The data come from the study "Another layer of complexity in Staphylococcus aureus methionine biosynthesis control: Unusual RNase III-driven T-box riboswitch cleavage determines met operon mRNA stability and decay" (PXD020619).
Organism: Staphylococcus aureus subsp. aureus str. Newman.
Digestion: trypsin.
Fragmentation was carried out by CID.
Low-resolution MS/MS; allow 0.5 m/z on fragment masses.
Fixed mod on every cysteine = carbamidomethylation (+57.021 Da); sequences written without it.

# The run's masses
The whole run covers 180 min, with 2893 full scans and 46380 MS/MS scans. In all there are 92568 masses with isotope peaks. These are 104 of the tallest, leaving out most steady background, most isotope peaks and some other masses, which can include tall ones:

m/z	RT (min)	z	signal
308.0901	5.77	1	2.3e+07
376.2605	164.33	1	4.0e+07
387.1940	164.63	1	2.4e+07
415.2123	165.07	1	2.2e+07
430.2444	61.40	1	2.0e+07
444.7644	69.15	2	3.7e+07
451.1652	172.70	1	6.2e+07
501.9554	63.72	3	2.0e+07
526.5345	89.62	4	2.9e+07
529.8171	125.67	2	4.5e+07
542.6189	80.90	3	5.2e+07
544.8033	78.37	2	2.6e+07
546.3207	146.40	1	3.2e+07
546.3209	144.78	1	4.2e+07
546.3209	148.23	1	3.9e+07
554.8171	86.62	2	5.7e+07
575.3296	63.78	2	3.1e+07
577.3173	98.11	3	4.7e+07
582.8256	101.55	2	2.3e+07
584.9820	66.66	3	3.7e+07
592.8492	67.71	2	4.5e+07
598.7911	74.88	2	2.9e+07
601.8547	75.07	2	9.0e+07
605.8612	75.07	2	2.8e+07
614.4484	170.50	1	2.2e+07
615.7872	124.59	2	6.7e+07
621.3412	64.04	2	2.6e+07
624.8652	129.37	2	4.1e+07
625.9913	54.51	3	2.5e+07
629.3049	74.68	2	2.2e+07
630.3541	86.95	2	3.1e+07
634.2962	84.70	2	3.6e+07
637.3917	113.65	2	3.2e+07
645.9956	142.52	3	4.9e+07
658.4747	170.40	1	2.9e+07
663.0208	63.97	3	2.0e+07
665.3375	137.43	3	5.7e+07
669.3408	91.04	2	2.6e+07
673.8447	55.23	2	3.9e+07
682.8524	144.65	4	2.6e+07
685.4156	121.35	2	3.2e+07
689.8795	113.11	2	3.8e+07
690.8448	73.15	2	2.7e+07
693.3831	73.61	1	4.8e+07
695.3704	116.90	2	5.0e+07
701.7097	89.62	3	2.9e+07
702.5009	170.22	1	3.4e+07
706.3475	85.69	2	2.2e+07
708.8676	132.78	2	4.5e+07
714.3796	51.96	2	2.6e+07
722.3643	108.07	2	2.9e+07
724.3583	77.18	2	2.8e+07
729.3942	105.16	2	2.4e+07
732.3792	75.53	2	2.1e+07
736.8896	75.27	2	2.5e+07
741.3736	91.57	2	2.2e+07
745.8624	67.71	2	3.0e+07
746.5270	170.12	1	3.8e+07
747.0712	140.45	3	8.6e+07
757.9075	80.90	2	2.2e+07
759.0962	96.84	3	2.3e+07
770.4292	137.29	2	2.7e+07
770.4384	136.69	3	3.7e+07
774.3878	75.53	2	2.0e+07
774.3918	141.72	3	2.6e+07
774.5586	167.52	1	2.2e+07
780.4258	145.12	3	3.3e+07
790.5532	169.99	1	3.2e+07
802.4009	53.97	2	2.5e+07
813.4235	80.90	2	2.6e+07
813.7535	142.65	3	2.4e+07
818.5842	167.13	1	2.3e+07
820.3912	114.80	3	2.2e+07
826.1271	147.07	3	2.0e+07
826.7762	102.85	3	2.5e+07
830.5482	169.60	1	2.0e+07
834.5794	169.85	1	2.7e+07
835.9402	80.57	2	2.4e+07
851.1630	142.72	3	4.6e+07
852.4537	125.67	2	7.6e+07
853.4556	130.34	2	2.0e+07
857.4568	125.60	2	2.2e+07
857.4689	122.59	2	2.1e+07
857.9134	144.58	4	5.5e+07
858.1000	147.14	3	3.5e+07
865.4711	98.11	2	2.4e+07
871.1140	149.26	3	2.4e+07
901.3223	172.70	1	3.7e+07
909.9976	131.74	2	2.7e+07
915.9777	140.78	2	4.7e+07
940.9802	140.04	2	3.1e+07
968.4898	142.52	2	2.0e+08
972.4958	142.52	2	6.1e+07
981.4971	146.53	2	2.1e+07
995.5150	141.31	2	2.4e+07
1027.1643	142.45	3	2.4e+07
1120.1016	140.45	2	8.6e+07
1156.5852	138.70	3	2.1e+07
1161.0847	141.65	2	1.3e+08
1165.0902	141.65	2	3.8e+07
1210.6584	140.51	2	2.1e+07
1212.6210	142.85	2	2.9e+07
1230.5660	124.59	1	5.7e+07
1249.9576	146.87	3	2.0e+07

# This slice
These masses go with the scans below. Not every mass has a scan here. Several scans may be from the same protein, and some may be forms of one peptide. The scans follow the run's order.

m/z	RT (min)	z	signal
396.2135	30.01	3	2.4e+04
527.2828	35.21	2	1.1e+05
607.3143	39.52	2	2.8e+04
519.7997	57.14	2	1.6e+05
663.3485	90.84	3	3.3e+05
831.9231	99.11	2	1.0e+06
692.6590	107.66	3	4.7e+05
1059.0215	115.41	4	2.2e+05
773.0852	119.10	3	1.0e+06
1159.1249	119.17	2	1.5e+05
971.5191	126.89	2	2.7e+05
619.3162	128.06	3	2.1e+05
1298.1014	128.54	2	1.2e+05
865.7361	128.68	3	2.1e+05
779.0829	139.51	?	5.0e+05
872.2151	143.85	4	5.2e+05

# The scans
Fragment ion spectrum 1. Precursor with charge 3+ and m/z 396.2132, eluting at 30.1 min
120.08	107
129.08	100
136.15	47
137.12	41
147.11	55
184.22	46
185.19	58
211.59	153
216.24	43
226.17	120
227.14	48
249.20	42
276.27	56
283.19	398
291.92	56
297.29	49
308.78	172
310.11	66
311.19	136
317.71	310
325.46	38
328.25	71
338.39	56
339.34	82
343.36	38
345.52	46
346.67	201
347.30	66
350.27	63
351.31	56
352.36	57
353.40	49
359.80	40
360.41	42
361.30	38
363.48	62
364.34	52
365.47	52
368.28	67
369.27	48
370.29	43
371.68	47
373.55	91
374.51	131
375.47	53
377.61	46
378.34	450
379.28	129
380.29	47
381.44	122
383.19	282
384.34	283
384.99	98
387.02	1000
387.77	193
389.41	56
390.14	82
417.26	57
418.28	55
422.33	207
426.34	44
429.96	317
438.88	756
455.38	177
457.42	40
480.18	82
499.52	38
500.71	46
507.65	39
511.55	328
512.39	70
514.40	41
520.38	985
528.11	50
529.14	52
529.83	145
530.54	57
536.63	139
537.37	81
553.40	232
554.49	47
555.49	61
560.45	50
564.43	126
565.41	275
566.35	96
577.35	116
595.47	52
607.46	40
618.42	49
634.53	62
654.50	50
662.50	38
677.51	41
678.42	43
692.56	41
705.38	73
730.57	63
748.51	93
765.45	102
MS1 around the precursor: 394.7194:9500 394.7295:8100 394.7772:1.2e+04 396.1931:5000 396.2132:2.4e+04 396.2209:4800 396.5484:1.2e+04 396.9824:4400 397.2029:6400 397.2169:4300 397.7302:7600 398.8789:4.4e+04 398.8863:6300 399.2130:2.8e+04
Annotation: 120.08 [F immonium], 136.15 [Y immonium], 147.11 [y1], 283.19 [a2], 311.19 [b2], 317.71 [y5++], 383.19 [b6++], 422.33 [y3], 429.96 [y7-H2O++], 438.88 [y7++], 520.38 [y8++], 537.37 [y4], 553.40 [b4], 554.49 [b4 isotope], 634.53 [y5], 748.51 [y6], 765.45 [b6]
Sequence: FYKNPDFKK
P(correct): 0.99
Alternatives: none in contention
Protein: Lipoteichoic acid synthase (ltaS, Q99VQ4)

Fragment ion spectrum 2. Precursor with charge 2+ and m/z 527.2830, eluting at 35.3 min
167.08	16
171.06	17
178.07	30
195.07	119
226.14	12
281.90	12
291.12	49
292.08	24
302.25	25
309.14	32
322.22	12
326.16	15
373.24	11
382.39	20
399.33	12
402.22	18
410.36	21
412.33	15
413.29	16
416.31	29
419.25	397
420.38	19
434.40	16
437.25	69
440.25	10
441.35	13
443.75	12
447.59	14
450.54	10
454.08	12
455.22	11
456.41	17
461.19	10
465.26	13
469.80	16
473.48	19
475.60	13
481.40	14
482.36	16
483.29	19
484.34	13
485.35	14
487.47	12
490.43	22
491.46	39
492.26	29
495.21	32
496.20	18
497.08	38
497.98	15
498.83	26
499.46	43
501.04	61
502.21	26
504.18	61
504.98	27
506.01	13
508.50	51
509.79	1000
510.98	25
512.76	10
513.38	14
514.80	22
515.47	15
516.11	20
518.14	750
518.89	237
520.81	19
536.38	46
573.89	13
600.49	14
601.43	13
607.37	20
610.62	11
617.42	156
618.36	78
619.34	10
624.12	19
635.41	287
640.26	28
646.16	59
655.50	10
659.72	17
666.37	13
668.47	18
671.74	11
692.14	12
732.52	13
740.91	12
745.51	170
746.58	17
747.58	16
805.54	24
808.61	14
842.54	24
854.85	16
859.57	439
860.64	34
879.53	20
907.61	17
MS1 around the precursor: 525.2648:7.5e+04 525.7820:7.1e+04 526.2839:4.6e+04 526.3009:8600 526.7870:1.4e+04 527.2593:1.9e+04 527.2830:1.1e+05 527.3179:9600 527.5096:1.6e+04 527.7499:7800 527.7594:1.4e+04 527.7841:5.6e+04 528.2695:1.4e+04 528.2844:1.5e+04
Annotation: 195.07 [b2], 291.12 [b3-H2O], 309.14 [b3], 419.25 [y3], 420.38 [y3 isotope], 437.25 [b4], 498.83 [y8++], 518.14 [precursor-H2O++], 536.38 [b5], 617.42 [y5], 635.41 [b6], 745.51 [y6], 746.58 [y6 isotope], 842.54 [y7-NH3], 859.57 [y7], 860.64 [y7 isotope], 879.53 [b8]
Sequence: GHNQVVPFR
P(correct): 0.99
Alternatives: none in contention
Protein: Lipoteichoic acid synthase (ltaS, Q99VQ4)

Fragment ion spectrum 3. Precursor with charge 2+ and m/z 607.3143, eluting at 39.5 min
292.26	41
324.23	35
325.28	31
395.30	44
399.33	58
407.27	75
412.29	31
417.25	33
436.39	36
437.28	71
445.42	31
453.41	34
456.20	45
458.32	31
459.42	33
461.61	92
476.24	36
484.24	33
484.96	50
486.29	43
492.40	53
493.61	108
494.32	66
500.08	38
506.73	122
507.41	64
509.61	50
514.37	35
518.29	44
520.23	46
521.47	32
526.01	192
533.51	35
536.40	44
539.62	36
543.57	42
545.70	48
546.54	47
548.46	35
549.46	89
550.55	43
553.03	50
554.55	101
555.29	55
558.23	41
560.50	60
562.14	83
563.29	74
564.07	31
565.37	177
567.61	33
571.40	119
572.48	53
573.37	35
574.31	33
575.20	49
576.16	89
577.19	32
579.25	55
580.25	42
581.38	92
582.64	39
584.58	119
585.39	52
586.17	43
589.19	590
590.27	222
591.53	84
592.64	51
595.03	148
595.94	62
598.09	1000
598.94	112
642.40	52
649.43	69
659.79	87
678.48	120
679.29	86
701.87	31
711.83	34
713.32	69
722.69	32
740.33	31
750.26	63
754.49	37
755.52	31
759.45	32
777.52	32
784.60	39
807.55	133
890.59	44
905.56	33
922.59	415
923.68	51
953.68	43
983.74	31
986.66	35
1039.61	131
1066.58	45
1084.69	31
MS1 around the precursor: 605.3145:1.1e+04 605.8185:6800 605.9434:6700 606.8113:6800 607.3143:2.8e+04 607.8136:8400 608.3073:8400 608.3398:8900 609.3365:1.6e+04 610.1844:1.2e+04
Annotation: 292.26 [b2], 407.27 [b3], 437.28 [y3], 518.29 [b4-H2O], 526.01 [y8++], 536.40 [b4], 565.37 [y4], 598.09 [precursor-H2O++], 649.43 [b5], 678.48 [y5], 759.45 [b6-H2O], 777.52 [b6], 807.55 [y6], 905.56 [y7-NH3], 922.59 [y7], 923.68 [y7 isotope], 1039.61 [b8]
Sequence: YKDEIKFDR
P(correct): 0.99
Alternatives: none in contention
Protein: Ferrichrome ABC transporter lipoprotein (NWMN_2078, A0A0H3K9U6)

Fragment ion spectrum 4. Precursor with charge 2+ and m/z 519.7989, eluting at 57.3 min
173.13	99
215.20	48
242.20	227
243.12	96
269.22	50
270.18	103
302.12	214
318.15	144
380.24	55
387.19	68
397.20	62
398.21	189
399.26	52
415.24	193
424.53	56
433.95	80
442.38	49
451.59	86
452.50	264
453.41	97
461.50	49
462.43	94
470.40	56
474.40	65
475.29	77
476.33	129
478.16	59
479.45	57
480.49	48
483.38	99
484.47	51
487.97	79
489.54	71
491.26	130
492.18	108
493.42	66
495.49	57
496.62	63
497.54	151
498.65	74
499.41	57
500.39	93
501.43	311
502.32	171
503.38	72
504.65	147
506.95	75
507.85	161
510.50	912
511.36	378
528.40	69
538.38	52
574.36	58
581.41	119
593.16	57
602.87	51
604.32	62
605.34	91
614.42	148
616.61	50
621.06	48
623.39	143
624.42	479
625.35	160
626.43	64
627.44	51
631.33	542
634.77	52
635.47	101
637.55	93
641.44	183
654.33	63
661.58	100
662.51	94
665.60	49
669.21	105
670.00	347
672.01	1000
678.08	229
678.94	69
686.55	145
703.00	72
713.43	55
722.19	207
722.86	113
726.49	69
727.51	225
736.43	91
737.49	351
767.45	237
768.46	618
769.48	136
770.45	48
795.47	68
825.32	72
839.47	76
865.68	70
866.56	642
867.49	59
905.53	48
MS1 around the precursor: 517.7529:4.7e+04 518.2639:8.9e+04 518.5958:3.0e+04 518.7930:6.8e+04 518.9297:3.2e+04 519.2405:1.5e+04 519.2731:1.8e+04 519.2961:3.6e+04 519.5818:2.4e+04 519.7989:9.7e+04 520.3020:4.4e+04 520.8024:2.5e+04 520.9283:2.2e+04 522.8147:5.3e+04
Annotation: 173.13 [b2], 269.22 [y2], 302.12 [b3], 380.24 [y3-H2O], 397.20 [b4-H2O], 398.21 [y3], 399.26 [y3 isotope], 415.24 [b4], 500.39 [a5], 510.50 [precursor-H2O++], 528.40 [b5], 623.39 [b6-H2O], 624.42 [y5], 625.35 [y5 isotope], 641.44 [b6], 737.49 [y6], 866.56 [y7]
Sequence: TAEILLENK[Label:13C(6)15N(2)]
P(correct): 0.99
Alternatives: none in contention
Protein: Phenylalanine--tRNA ligase beta subunit (pheT, P67040)

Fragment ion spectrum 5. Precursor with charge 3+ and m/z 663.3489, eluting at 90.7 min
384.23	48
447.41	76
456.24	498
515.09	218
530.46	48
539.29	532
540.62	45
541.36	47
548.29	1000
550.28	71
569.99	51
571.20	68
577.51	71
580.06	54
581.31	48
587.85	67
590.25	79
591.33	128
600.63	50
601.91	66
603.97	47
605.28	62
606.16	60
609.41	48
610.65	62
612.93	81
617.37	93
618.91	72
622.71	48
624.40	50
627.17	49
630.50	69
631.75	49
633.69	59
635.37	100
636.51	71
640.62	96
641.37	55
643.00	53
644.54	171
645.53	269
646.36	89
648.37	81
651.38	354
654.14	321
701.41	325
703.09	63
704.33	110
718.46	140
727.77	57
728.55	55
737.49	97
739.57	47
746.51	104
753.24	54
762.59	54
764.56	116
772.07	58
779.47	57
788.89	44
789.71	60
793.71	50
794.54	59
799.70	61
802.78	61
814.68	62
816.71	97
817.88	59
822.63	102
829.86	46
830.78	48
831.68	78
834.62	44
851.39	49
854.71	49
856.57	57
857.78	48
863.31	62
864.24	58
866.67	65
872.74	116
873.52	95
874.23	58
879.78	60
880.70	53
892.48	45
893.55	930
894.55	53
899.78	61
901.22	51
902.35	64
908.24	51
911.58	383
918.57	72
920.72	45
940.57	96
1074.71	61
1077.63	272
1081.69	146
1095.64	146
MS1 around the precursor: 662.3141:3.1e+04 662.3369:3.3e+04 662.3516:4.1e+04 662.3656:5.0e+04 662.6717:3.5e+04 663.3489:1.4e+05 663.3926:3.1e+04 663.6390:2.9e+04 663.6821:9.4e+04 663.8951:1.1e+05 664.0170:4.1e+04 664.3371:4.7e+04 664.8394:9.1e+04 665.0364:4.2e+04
Annotation: 384.23 [y3], 456.24 [y7++], 539.29 [b10++], 548.29 [y9++], 550.28 [b5], 612.93 [y10++], 635.37 [b12-H2O++], 644.54 [b12++], 651.38 [b6], 701.41 [y5], 737.49 [b13++], 746.51 [b7-H2O], 764.56 [b7], 893.55 [b8 or y7-H2O], 911.58 [y7], 1077.63 [b10], 1095.64 [y9]
Sequence: VVHDVTIEPSPIWMQAR[Label:13C(6)15N(4)]
P(correct): 0.99
Alternatives: none in contention
Protein: Phenylalanine--tRNA ligase beta subunit (pheT, P67040)

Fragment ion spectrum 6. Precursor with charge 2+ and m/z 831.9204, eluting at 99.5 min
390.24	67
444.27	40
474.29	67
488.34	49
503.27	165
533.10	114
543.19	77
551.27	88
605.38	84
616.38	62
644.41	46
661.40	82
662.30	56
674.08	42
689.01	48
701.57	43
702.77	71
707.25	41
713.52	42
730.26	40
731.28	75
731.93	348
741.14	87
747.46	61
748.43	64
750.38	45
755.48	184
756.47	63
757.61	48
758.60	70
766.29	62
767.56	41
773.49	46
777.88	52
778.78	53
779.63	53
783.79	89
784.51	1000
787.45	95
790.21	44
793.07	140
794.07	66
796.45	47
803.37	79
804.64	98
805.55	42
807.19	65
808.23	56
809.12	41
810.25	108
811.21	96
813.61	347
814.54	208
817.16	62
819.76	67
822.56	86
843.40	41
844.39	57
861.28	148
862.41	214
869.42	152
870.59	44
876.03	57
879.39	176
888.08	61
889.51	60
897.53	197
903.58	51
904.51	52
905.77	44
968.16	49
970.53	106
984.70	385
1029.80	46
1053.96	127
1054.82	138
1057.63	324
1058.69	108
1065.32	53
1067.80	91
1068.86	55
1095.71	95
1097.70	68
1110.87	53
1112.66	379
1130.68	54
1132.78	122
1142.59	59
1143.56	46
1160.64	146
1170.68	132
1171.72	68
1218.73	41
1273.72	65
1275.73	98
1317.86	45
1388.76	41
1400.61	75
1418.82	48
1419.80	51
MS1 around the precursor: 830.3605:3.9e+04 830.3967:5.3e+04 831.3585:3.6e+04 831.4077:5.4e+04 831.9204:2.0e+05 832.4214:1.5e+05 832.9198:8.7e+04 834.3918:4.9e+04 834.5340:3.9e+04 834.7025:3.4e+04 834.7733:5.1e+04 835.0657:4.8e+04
Annotation: 390.24 [y3], 503.27 [y4], 533.10 [b5-H2O], 551.27 [b5], 616.38 [y5], 661.40 [b6-H2O], 766.29 [b7], 784.51 [y7], 862.41 [b8-NH3], 879.39 [b8], 897.53 [y8], 984.70 [y9], 1095.71 [y10-NH3], 1112.66 [y10], 1142.59 [b11-H2O], 1160.64 [b11], 1273.72 [b12], 1275.73 [y11], 1388.76 [b13]
Sequence: GDNTYQSLPAILDQK
P(correct): 0.99
Alternatives: none in contention
Protein: Lipoteichoic acid synthase (ltaS, Q99VQ4)

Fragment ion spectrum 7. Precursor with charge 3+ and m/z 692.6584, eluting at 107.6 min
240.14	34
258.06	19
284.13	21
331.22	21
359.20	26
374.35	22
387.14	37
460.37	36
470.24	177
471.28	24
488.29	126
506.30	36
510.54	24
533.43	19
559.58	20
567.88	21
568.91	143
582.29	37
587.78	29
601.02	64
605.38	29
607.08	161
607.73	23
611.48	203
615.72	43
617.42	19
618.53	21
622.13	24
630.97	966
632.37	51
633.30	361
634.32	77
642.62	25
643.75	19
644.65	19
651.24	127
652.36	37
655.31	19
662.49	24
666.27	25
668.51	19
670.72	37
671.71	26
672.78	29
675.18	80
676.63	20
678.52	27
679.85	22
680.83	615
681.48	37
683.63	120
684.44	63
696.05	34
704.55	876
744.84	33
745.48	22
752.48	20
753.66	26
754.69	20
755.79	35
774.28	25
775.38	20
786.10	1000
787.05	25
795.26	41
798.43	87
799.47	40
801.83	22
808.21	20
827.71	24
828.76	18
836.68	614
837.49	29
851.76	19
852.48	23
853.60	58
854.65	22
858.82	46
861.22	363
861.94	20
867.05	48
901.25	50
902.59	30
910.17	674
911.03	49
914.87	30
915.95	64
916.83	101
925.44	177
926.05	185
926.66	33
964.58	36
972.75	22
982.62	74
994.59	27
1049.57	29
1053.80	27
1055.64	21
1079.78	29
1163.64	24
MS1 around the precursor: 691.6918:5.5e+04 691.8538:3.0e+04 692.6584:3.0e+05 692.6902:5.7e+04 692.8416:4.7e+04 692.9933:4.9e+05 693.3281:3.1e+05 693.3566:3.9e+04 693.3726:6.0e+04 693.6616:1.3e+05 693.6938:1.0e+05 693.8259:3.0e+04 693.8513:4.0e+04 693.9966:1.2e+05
Annotation: 258.06 [b2], 470.24 [y12+++], 488.29 [b4-H2O], 506.30 [b4], 607.08 [y15+++], 630.97 [y11++], 651.24 [b5-H2O], 652.36 [b5-H2O isotope], 704.55 [y12++], 786.10 [y13++], 798.43 [b6-H2O], 799.47 [b6-H2O isotope], 836.68 [y14++], 902.59 [y8], 910.17 [y15++], 1049.57 [y9], 1163.64 [y10]
Sequence: EQFTYFPNFFHQTGQGK
P(correct): 0.99
Alternatives: none in contention
Protein: Lipoteichoic acid synthase (ltaS, Q99VQ4)

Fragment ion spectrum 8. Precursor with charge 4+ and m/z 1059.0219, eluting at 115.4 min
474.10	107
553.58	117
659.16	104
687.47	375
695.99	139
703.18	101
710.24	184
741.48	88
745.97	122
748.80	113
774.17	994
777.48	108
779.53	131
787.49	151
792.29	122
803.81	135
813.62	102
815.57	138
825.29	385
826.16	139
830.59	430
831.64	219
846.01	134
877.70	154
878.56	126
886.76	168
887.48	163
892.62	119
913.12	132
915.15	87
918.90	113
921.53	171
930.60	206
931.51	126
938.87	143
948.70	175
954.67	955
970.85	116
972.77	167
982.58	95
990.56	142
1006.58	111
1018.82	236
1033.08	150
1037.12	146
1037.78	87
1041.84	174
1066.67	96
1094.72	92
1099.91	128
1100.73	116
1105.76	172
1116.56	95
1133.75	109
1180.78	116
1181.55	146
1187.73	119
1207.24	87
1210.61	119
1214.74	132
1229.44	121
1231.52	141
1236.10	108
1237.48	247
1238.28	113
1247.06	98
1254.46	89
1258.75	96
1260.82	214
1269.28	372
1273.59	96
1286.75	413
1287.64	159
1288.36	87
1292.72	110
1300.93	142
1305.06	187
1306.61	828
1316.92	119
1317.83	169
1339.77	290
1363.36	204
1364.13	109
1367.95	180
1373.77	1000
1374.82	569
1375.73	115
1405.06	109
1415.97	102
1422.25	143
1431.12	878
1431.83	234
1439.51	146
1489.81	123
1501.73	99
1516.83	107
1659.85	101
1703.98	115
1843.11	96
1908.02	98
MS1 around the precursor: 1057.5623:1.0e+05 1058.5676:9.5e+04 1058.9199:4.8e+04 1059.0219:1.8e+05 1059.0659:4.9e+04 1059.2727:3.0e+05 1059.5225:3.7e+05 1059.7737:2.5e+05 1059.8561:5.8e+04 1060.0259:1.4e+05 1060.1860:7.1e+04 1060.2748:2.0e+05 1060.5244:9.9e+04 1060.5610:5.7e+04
Annotation: 687.47 [y13++], 777.48 [b7], 825.29 [b22+++], 877.70 [y8], 930.60 [y9-H2O or b25+++], 948.70 [y9], 990.56 [b9], 1099.91 [y21++], 1116.56 [b20++], 1180.78 [b21++], 1237.48 [b22++], 1306.61 [b36+++], 1373.77 [y13], 1374.82 [y13 isotope], 1431.12 [b26++], 1501.73 [y15]
Sequence: HPDADKLNVCQVDIGEDEPVQIVCGAPNVDAGQYVIVAK
P(correct): 0.98
Alternatives: none in contention
Protein: Phenylalanine--tRNA ligase beta subunit (pheT, P67040)

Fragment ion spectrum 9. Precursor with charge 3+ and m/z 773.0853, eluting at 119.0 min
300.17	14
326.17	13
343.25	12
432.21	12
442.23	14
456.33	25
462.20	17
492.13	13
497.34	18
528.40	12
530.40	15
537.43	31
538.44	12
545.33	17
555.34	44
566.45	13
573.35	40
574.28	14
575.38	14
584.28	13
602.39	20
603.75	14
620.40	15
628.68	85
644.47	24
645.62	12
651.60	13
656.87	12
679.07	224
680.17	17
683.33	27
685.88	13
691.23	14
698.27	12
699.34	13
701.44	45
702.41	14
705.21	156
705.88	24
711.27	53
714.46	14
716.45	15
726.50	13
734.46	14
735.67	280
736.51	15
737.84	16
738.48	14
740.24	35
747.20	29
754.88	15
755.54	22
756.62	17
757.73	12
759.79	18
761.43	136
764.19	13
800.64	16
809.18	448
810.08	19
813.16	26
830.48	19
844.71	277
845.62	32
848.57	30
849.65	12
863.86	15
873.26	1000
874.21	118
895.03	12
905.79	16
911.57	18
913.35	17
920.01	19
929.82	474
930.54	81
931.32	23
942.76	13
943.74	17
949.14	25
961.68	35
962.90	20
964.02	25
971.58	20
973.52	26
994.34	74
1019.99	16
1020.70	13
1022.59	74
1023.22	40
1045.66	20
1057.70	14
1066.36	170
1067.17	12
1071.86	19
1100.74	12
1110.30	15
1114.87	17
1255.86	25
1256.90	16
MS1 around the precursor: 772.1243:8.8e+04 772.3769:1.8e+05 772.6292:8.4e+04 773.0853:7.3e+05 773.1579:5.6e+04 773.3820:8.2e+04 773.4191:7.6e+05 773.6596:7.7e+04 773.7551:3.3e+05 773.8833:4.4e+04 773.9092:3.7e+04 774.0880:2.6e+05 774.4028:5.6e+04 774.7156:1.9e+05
Annotation: 555.34 [b6-H2O], 573.35 [b6], 574.28 [b6 isotope], 628.68 [y11++], 679.07 [y12++], 683.33 [b8-H2O], 701.44 [b8], 702.41 [b8 isotope], 705.21 [y20-H2O+++], 711.27 [y20+++], 735.67 [y13++], 809.18 [y14++], 844.71 [y15++], 848.57 [b9], 849.65 [b9 isotope], 873.26 [y16++], 929.82 [y17++], 930.54 [y8], 961.68 [b10], 994.34 [y18++], 1022.59 [y19++], 1066.36 [y20++], 1255.86 [y11], 1256.90 [y11 isotope]
Sequence: VSSGELGAFITPIDITADKINR
P(correct): 0.99
Alternatives: none in contention
Protein: Phenylalanine--tRNA ligase beta subunit (pheT, P67040)

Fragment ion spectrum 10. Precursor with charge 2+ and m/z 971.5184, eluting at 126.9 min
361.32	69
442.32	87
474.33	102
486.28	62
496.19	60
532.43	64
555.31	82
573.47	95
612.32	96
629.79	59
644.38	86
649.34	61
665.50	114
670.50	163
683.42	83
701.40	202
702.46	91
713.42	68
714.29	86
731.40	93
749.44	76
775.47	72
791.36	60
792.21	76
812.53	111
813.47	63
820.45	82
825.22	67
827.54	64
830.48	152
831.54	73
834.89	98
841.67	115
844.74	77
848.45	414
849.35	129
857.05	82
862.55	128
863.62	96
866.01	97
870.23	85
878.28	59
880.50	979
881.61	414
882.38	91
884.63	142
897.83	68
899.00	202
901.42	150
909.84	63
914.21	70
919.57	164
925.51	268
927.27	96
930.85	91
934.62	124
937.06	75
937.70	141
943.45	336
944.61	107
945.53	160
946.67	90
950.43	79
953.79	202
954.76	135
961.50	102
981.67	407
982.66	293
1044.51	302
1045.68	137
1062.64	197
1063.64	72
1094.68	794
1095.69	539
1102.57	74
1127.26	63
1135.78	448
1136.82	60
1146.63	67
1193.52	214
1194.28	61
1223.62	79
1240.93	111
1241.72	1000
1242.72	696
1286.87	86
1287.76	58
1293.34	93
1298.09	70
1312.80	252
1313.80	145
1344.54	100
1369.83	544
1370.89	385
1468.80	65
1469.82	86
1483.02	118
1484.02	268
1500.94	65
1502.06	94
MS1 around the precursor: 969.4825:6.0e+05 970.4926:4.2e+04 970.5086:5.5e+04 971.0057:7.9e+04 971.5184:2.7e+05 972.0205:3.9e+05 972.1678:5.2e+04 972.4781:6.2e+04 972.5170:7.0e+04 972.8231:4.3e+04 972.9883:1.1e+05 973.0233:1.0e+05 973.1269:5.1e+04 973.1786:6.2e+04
Compared with scan 9, this peptide measures about 375.21 Da lighter. Recurring here: scan 9's b6, b8, b9 and b10. Moved by the same mass: scan 9's y11 to 880.50 (y8 here).
Annotation: 442.32 [y4], 555.31 [b6-H2O or y5], 573.47 [b6], 612.32 [b7-H2O], 670.50 [y6], 683.42 [b8-H2O], 701.40 [b8], 702.46 [b8 isotope], 820.45 [a9], 830.48 [b9-H2O], 831.54 [b9-H2O isotope], 848.45 [b9], 849.35 [b9 isotope], 862.55 [y8-H2O], 880.50 [y8], 881.61 [y8 isotope], 961.50 [b10], 981.67 [y9], 982.66 [y9 isotope], 1044.51 [b11-H2O], 1045.68 [b11-H2O isotope], 1062.64 [b11], 1063.64 [b11 isotope], 1094.68 [y10], 1095.69 [y10 isotope], 1241.72 [y11], 1242.72 [y11 isotope], 1312.80 [y12], 1313.80 [y12 isotope], 1369.83 [y13], 1370.89 [y13 isotope], 1483.02 [y14], 1500.94 [b15]
Sequence: VSSGELGAFITPIDITADK[Label:13C(6)15N(2)]
P(correct): 0.99
Alternatives: none in contention
Protein: Phenylalanine--tRNA ligase beta subunit (pheT, P67040)

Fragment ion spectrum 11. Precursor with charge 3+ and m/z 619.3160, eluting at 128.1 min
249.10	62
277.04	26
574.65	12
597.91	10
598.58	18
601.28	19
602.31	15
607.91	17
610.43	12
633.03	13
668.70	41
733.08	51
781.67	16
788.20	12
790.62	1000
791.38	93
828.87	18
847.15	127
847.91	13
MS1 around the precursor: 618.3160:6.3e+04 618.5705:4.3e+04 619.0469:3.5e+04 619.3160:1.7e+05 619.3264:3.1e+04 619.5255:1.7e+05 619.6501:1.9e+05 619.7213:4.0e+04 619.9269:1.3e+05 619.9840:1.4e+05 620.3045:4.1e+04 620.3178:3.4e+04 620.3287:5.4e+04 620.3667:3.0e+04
Annotation: 249.10 [a2], 277.04 [b2], 733.08 [y12++], 790.62 [y13++], 847.15 [y14++]
Sequence: YLDEALEEYINDLKK
P(correct): 0.90
Alternatives: none in contention
Protein: Lipoteichoic acid synthase (ltaS, Q99VQ4)

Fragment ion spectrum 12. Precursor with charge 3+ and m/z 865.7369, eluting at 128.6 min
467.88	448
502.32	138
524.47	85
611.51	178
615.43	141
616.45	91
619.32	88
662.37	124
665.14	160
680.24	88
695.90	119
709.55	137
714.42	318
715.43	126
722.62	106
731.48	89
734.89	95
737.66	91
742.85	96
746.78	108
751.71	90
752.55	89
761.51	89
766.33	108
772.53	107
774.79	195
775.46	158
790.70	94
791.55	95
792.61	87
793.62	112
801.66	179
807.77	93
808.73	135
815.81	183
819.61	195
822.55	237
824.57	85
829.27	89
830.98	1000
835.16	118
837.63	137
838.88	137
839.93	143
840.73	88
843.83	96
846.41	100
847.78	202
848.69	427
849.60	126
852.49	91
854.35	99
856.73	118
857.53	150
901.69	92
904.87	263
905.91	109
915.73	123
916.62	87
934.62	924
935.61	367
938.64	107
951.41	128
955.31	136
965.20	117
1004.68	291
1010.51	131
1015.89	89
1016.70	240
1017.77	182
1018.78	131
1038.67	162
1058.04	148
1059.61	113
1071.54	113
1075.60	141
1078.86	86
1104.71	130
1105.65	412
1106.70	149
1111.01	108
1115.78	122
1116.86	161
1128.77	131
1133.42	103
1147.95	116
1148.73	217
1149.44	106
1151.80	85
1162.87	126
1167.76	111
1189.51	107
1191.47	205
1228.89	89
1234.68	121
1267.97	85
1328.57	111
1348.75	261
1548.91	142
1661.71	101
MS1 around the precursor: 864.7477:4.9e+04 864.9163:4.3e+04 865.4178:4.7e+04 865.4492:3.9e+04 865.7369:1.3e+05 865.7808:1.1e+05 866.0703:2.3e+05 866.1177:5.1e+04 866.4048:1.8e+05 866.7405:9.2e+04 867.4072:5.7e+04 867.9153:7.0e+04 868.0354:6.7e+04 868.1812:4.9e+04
Annotation: 467.88 [y9++], 709.55 [y7], 774.79 [b14++], 791.55 [y15++], 830.98 [b15++], 837.63 [y8], 848.69 [y16++], 934.62 [y9], 935.61 [y9 isotope], 965.20 [y18++], 1015.89 [b19++], 1038.67 [y19++], 1104.71 [y11], 1328.57 [b12], 1661.71 [b15]
Sequence: TSDSEFTMDNSLYGLPQGSAFSLK
P(correct): 0.90
Alternatives: none in contention
Protein: Lipoteichoic acid synthase (ltaS, Q99VQ4)

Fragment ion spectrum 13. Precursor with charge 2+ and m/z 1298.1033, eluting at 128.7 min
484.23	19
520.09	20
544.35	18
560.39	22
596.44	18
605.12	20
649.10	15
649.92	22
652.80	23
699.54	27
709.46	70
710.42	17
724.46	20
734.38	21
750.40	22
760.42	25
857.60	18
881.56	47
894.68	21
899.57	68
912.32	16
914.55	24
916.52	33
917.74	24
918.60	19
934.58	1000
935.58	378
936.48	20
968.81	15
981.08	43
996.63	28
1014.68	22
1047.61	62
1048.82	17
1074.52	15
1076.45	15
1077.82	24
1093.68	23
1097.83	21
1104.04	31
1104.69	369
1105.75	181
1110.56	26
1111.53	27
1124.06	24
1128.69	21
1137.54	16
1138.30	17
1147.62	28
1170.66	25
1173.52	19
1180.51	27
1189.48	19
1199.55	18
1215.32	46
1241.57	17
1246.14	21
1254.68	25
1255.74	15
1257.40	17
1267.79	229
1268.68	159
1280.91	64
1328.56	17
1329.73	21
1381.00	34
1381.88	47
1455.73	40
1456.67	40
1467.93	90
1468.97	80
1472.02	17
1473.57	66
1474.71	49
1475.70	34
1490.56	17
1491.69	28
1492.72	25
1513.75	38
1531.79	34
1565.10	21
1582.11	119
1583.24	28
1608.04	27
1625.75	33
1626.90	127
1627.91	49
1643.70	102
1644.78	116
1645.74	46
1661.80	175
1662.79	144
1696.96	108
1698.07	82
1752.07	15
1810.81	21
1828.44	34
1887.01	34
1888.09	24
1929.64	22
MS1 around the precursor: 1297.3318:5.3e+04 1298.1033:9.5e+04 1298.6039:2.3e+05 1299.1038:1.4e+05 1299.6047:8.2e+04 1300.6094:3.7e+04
The same neutral mass as scan 12, in a different charge state and at about the same time. The peaks in common include that scan's b15, y7, y9 and y11.
Annotation: 709.46 [y7], 710.42 [y7 isotope], 750.40 [b7-H2O], 881.56 [b8-H2O], 899.57 [b8], 914.55 [y17++], 916.52 [y9-H2O], 934.58 [y9], 935.58 [y9 isotope], 1047.61 [y10], 1104.69 [y11], 1105.75 [y11 isotope], 1110.56 [b10-H2O], 1111.53 [b10-NH3], 1267.79 [y12], 1268.68 [y12 isotope], 1381.00 [y13], 1467.93 [y14], 1468.97 [y14 isotope], 1491.69 [b13], 1492.72 [b13 isotope], 1531.79 [b14-NH3], 1582.11 [y15], 1583.24 [y15 isotope], 1643.70 [b15-H2O], 1644.78 [b15-NH3], 1645.74 [b15-NH3 isotope], 1661.80 [b15], 1662.79 [b15 isotope], 1696.96 [y16], 1698.07 [y16 isotope], 1887.01 [b17], 1888.09 [b17 isotope]
Sequence: TSDSEFTMDNSLYGLPQGSAFSLK
P(correct): 0.99
Alternatives: none in contention
Protein: Lipoteichoic acid synthase (ltaS, Q99VQ4)

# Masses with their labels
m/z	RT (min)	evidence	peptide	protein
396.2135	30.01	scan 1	FYKNPDFKK	ltaS
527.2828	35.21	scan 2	GHNQVVPFR	ltaS
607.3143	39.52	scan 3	YKDEIKFDR	Ferrichrome ABC transporter lipoprotein (A0A0H3K9U6)
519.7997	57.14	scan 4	TAEILLENK[Label:13C(6)15N(2)]	pheT
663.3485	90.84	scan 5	VVHDVTIEPSPIWMQAR[Label:13C(6)15N(4)]	pheT
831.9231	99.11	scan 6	GDNTYQSLPAILDQK	ltaS
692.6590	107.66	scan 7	EQFTYFPNFFHQTGQGK	ltaS
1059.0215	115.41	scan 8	HPDADKLNVCQVDIGEDEPVQIVCGAPNVDAGQYVIVAK	pheT
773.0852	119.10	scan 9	VSSGELGAFITPIDITADKINR	pheT
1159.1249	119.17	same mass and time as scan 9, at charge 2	VSSGELGAFITPIDITADKINR	pheT
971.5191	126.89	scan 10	VSSGELGAFITPIDITADK[Label:13C(6)15N(2)]	pheT
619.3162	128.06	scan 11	YLDEALEEYINDLKK	ltaS
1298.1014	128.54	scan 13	TSDSEFTMDNSLYGLPQGSAFSLK	ltaS
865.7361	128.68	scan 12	TSDSEFTMDNSLYGLPQGSAFSLK	ltaS
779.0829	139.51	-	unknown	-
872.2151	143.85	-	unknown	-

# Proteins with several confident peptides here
- Scans 1, 2, 6, 7, 11, 12 and 13: 6 peptides of Lipoteichoic acid synthase (ltaS, Q99VQ4). These scans cover residues 283-338, 447-461, 555-563 and 620-628 of its 646 residues.
- Scans 4, 5, 8, 9 and 10: 5 peptides of Phenylalanine--tRNA ligase beta subunit (pheT, P67040). These scans cover residues 56-94, 228-244, 401-422 and 655-663 of its 800 residues.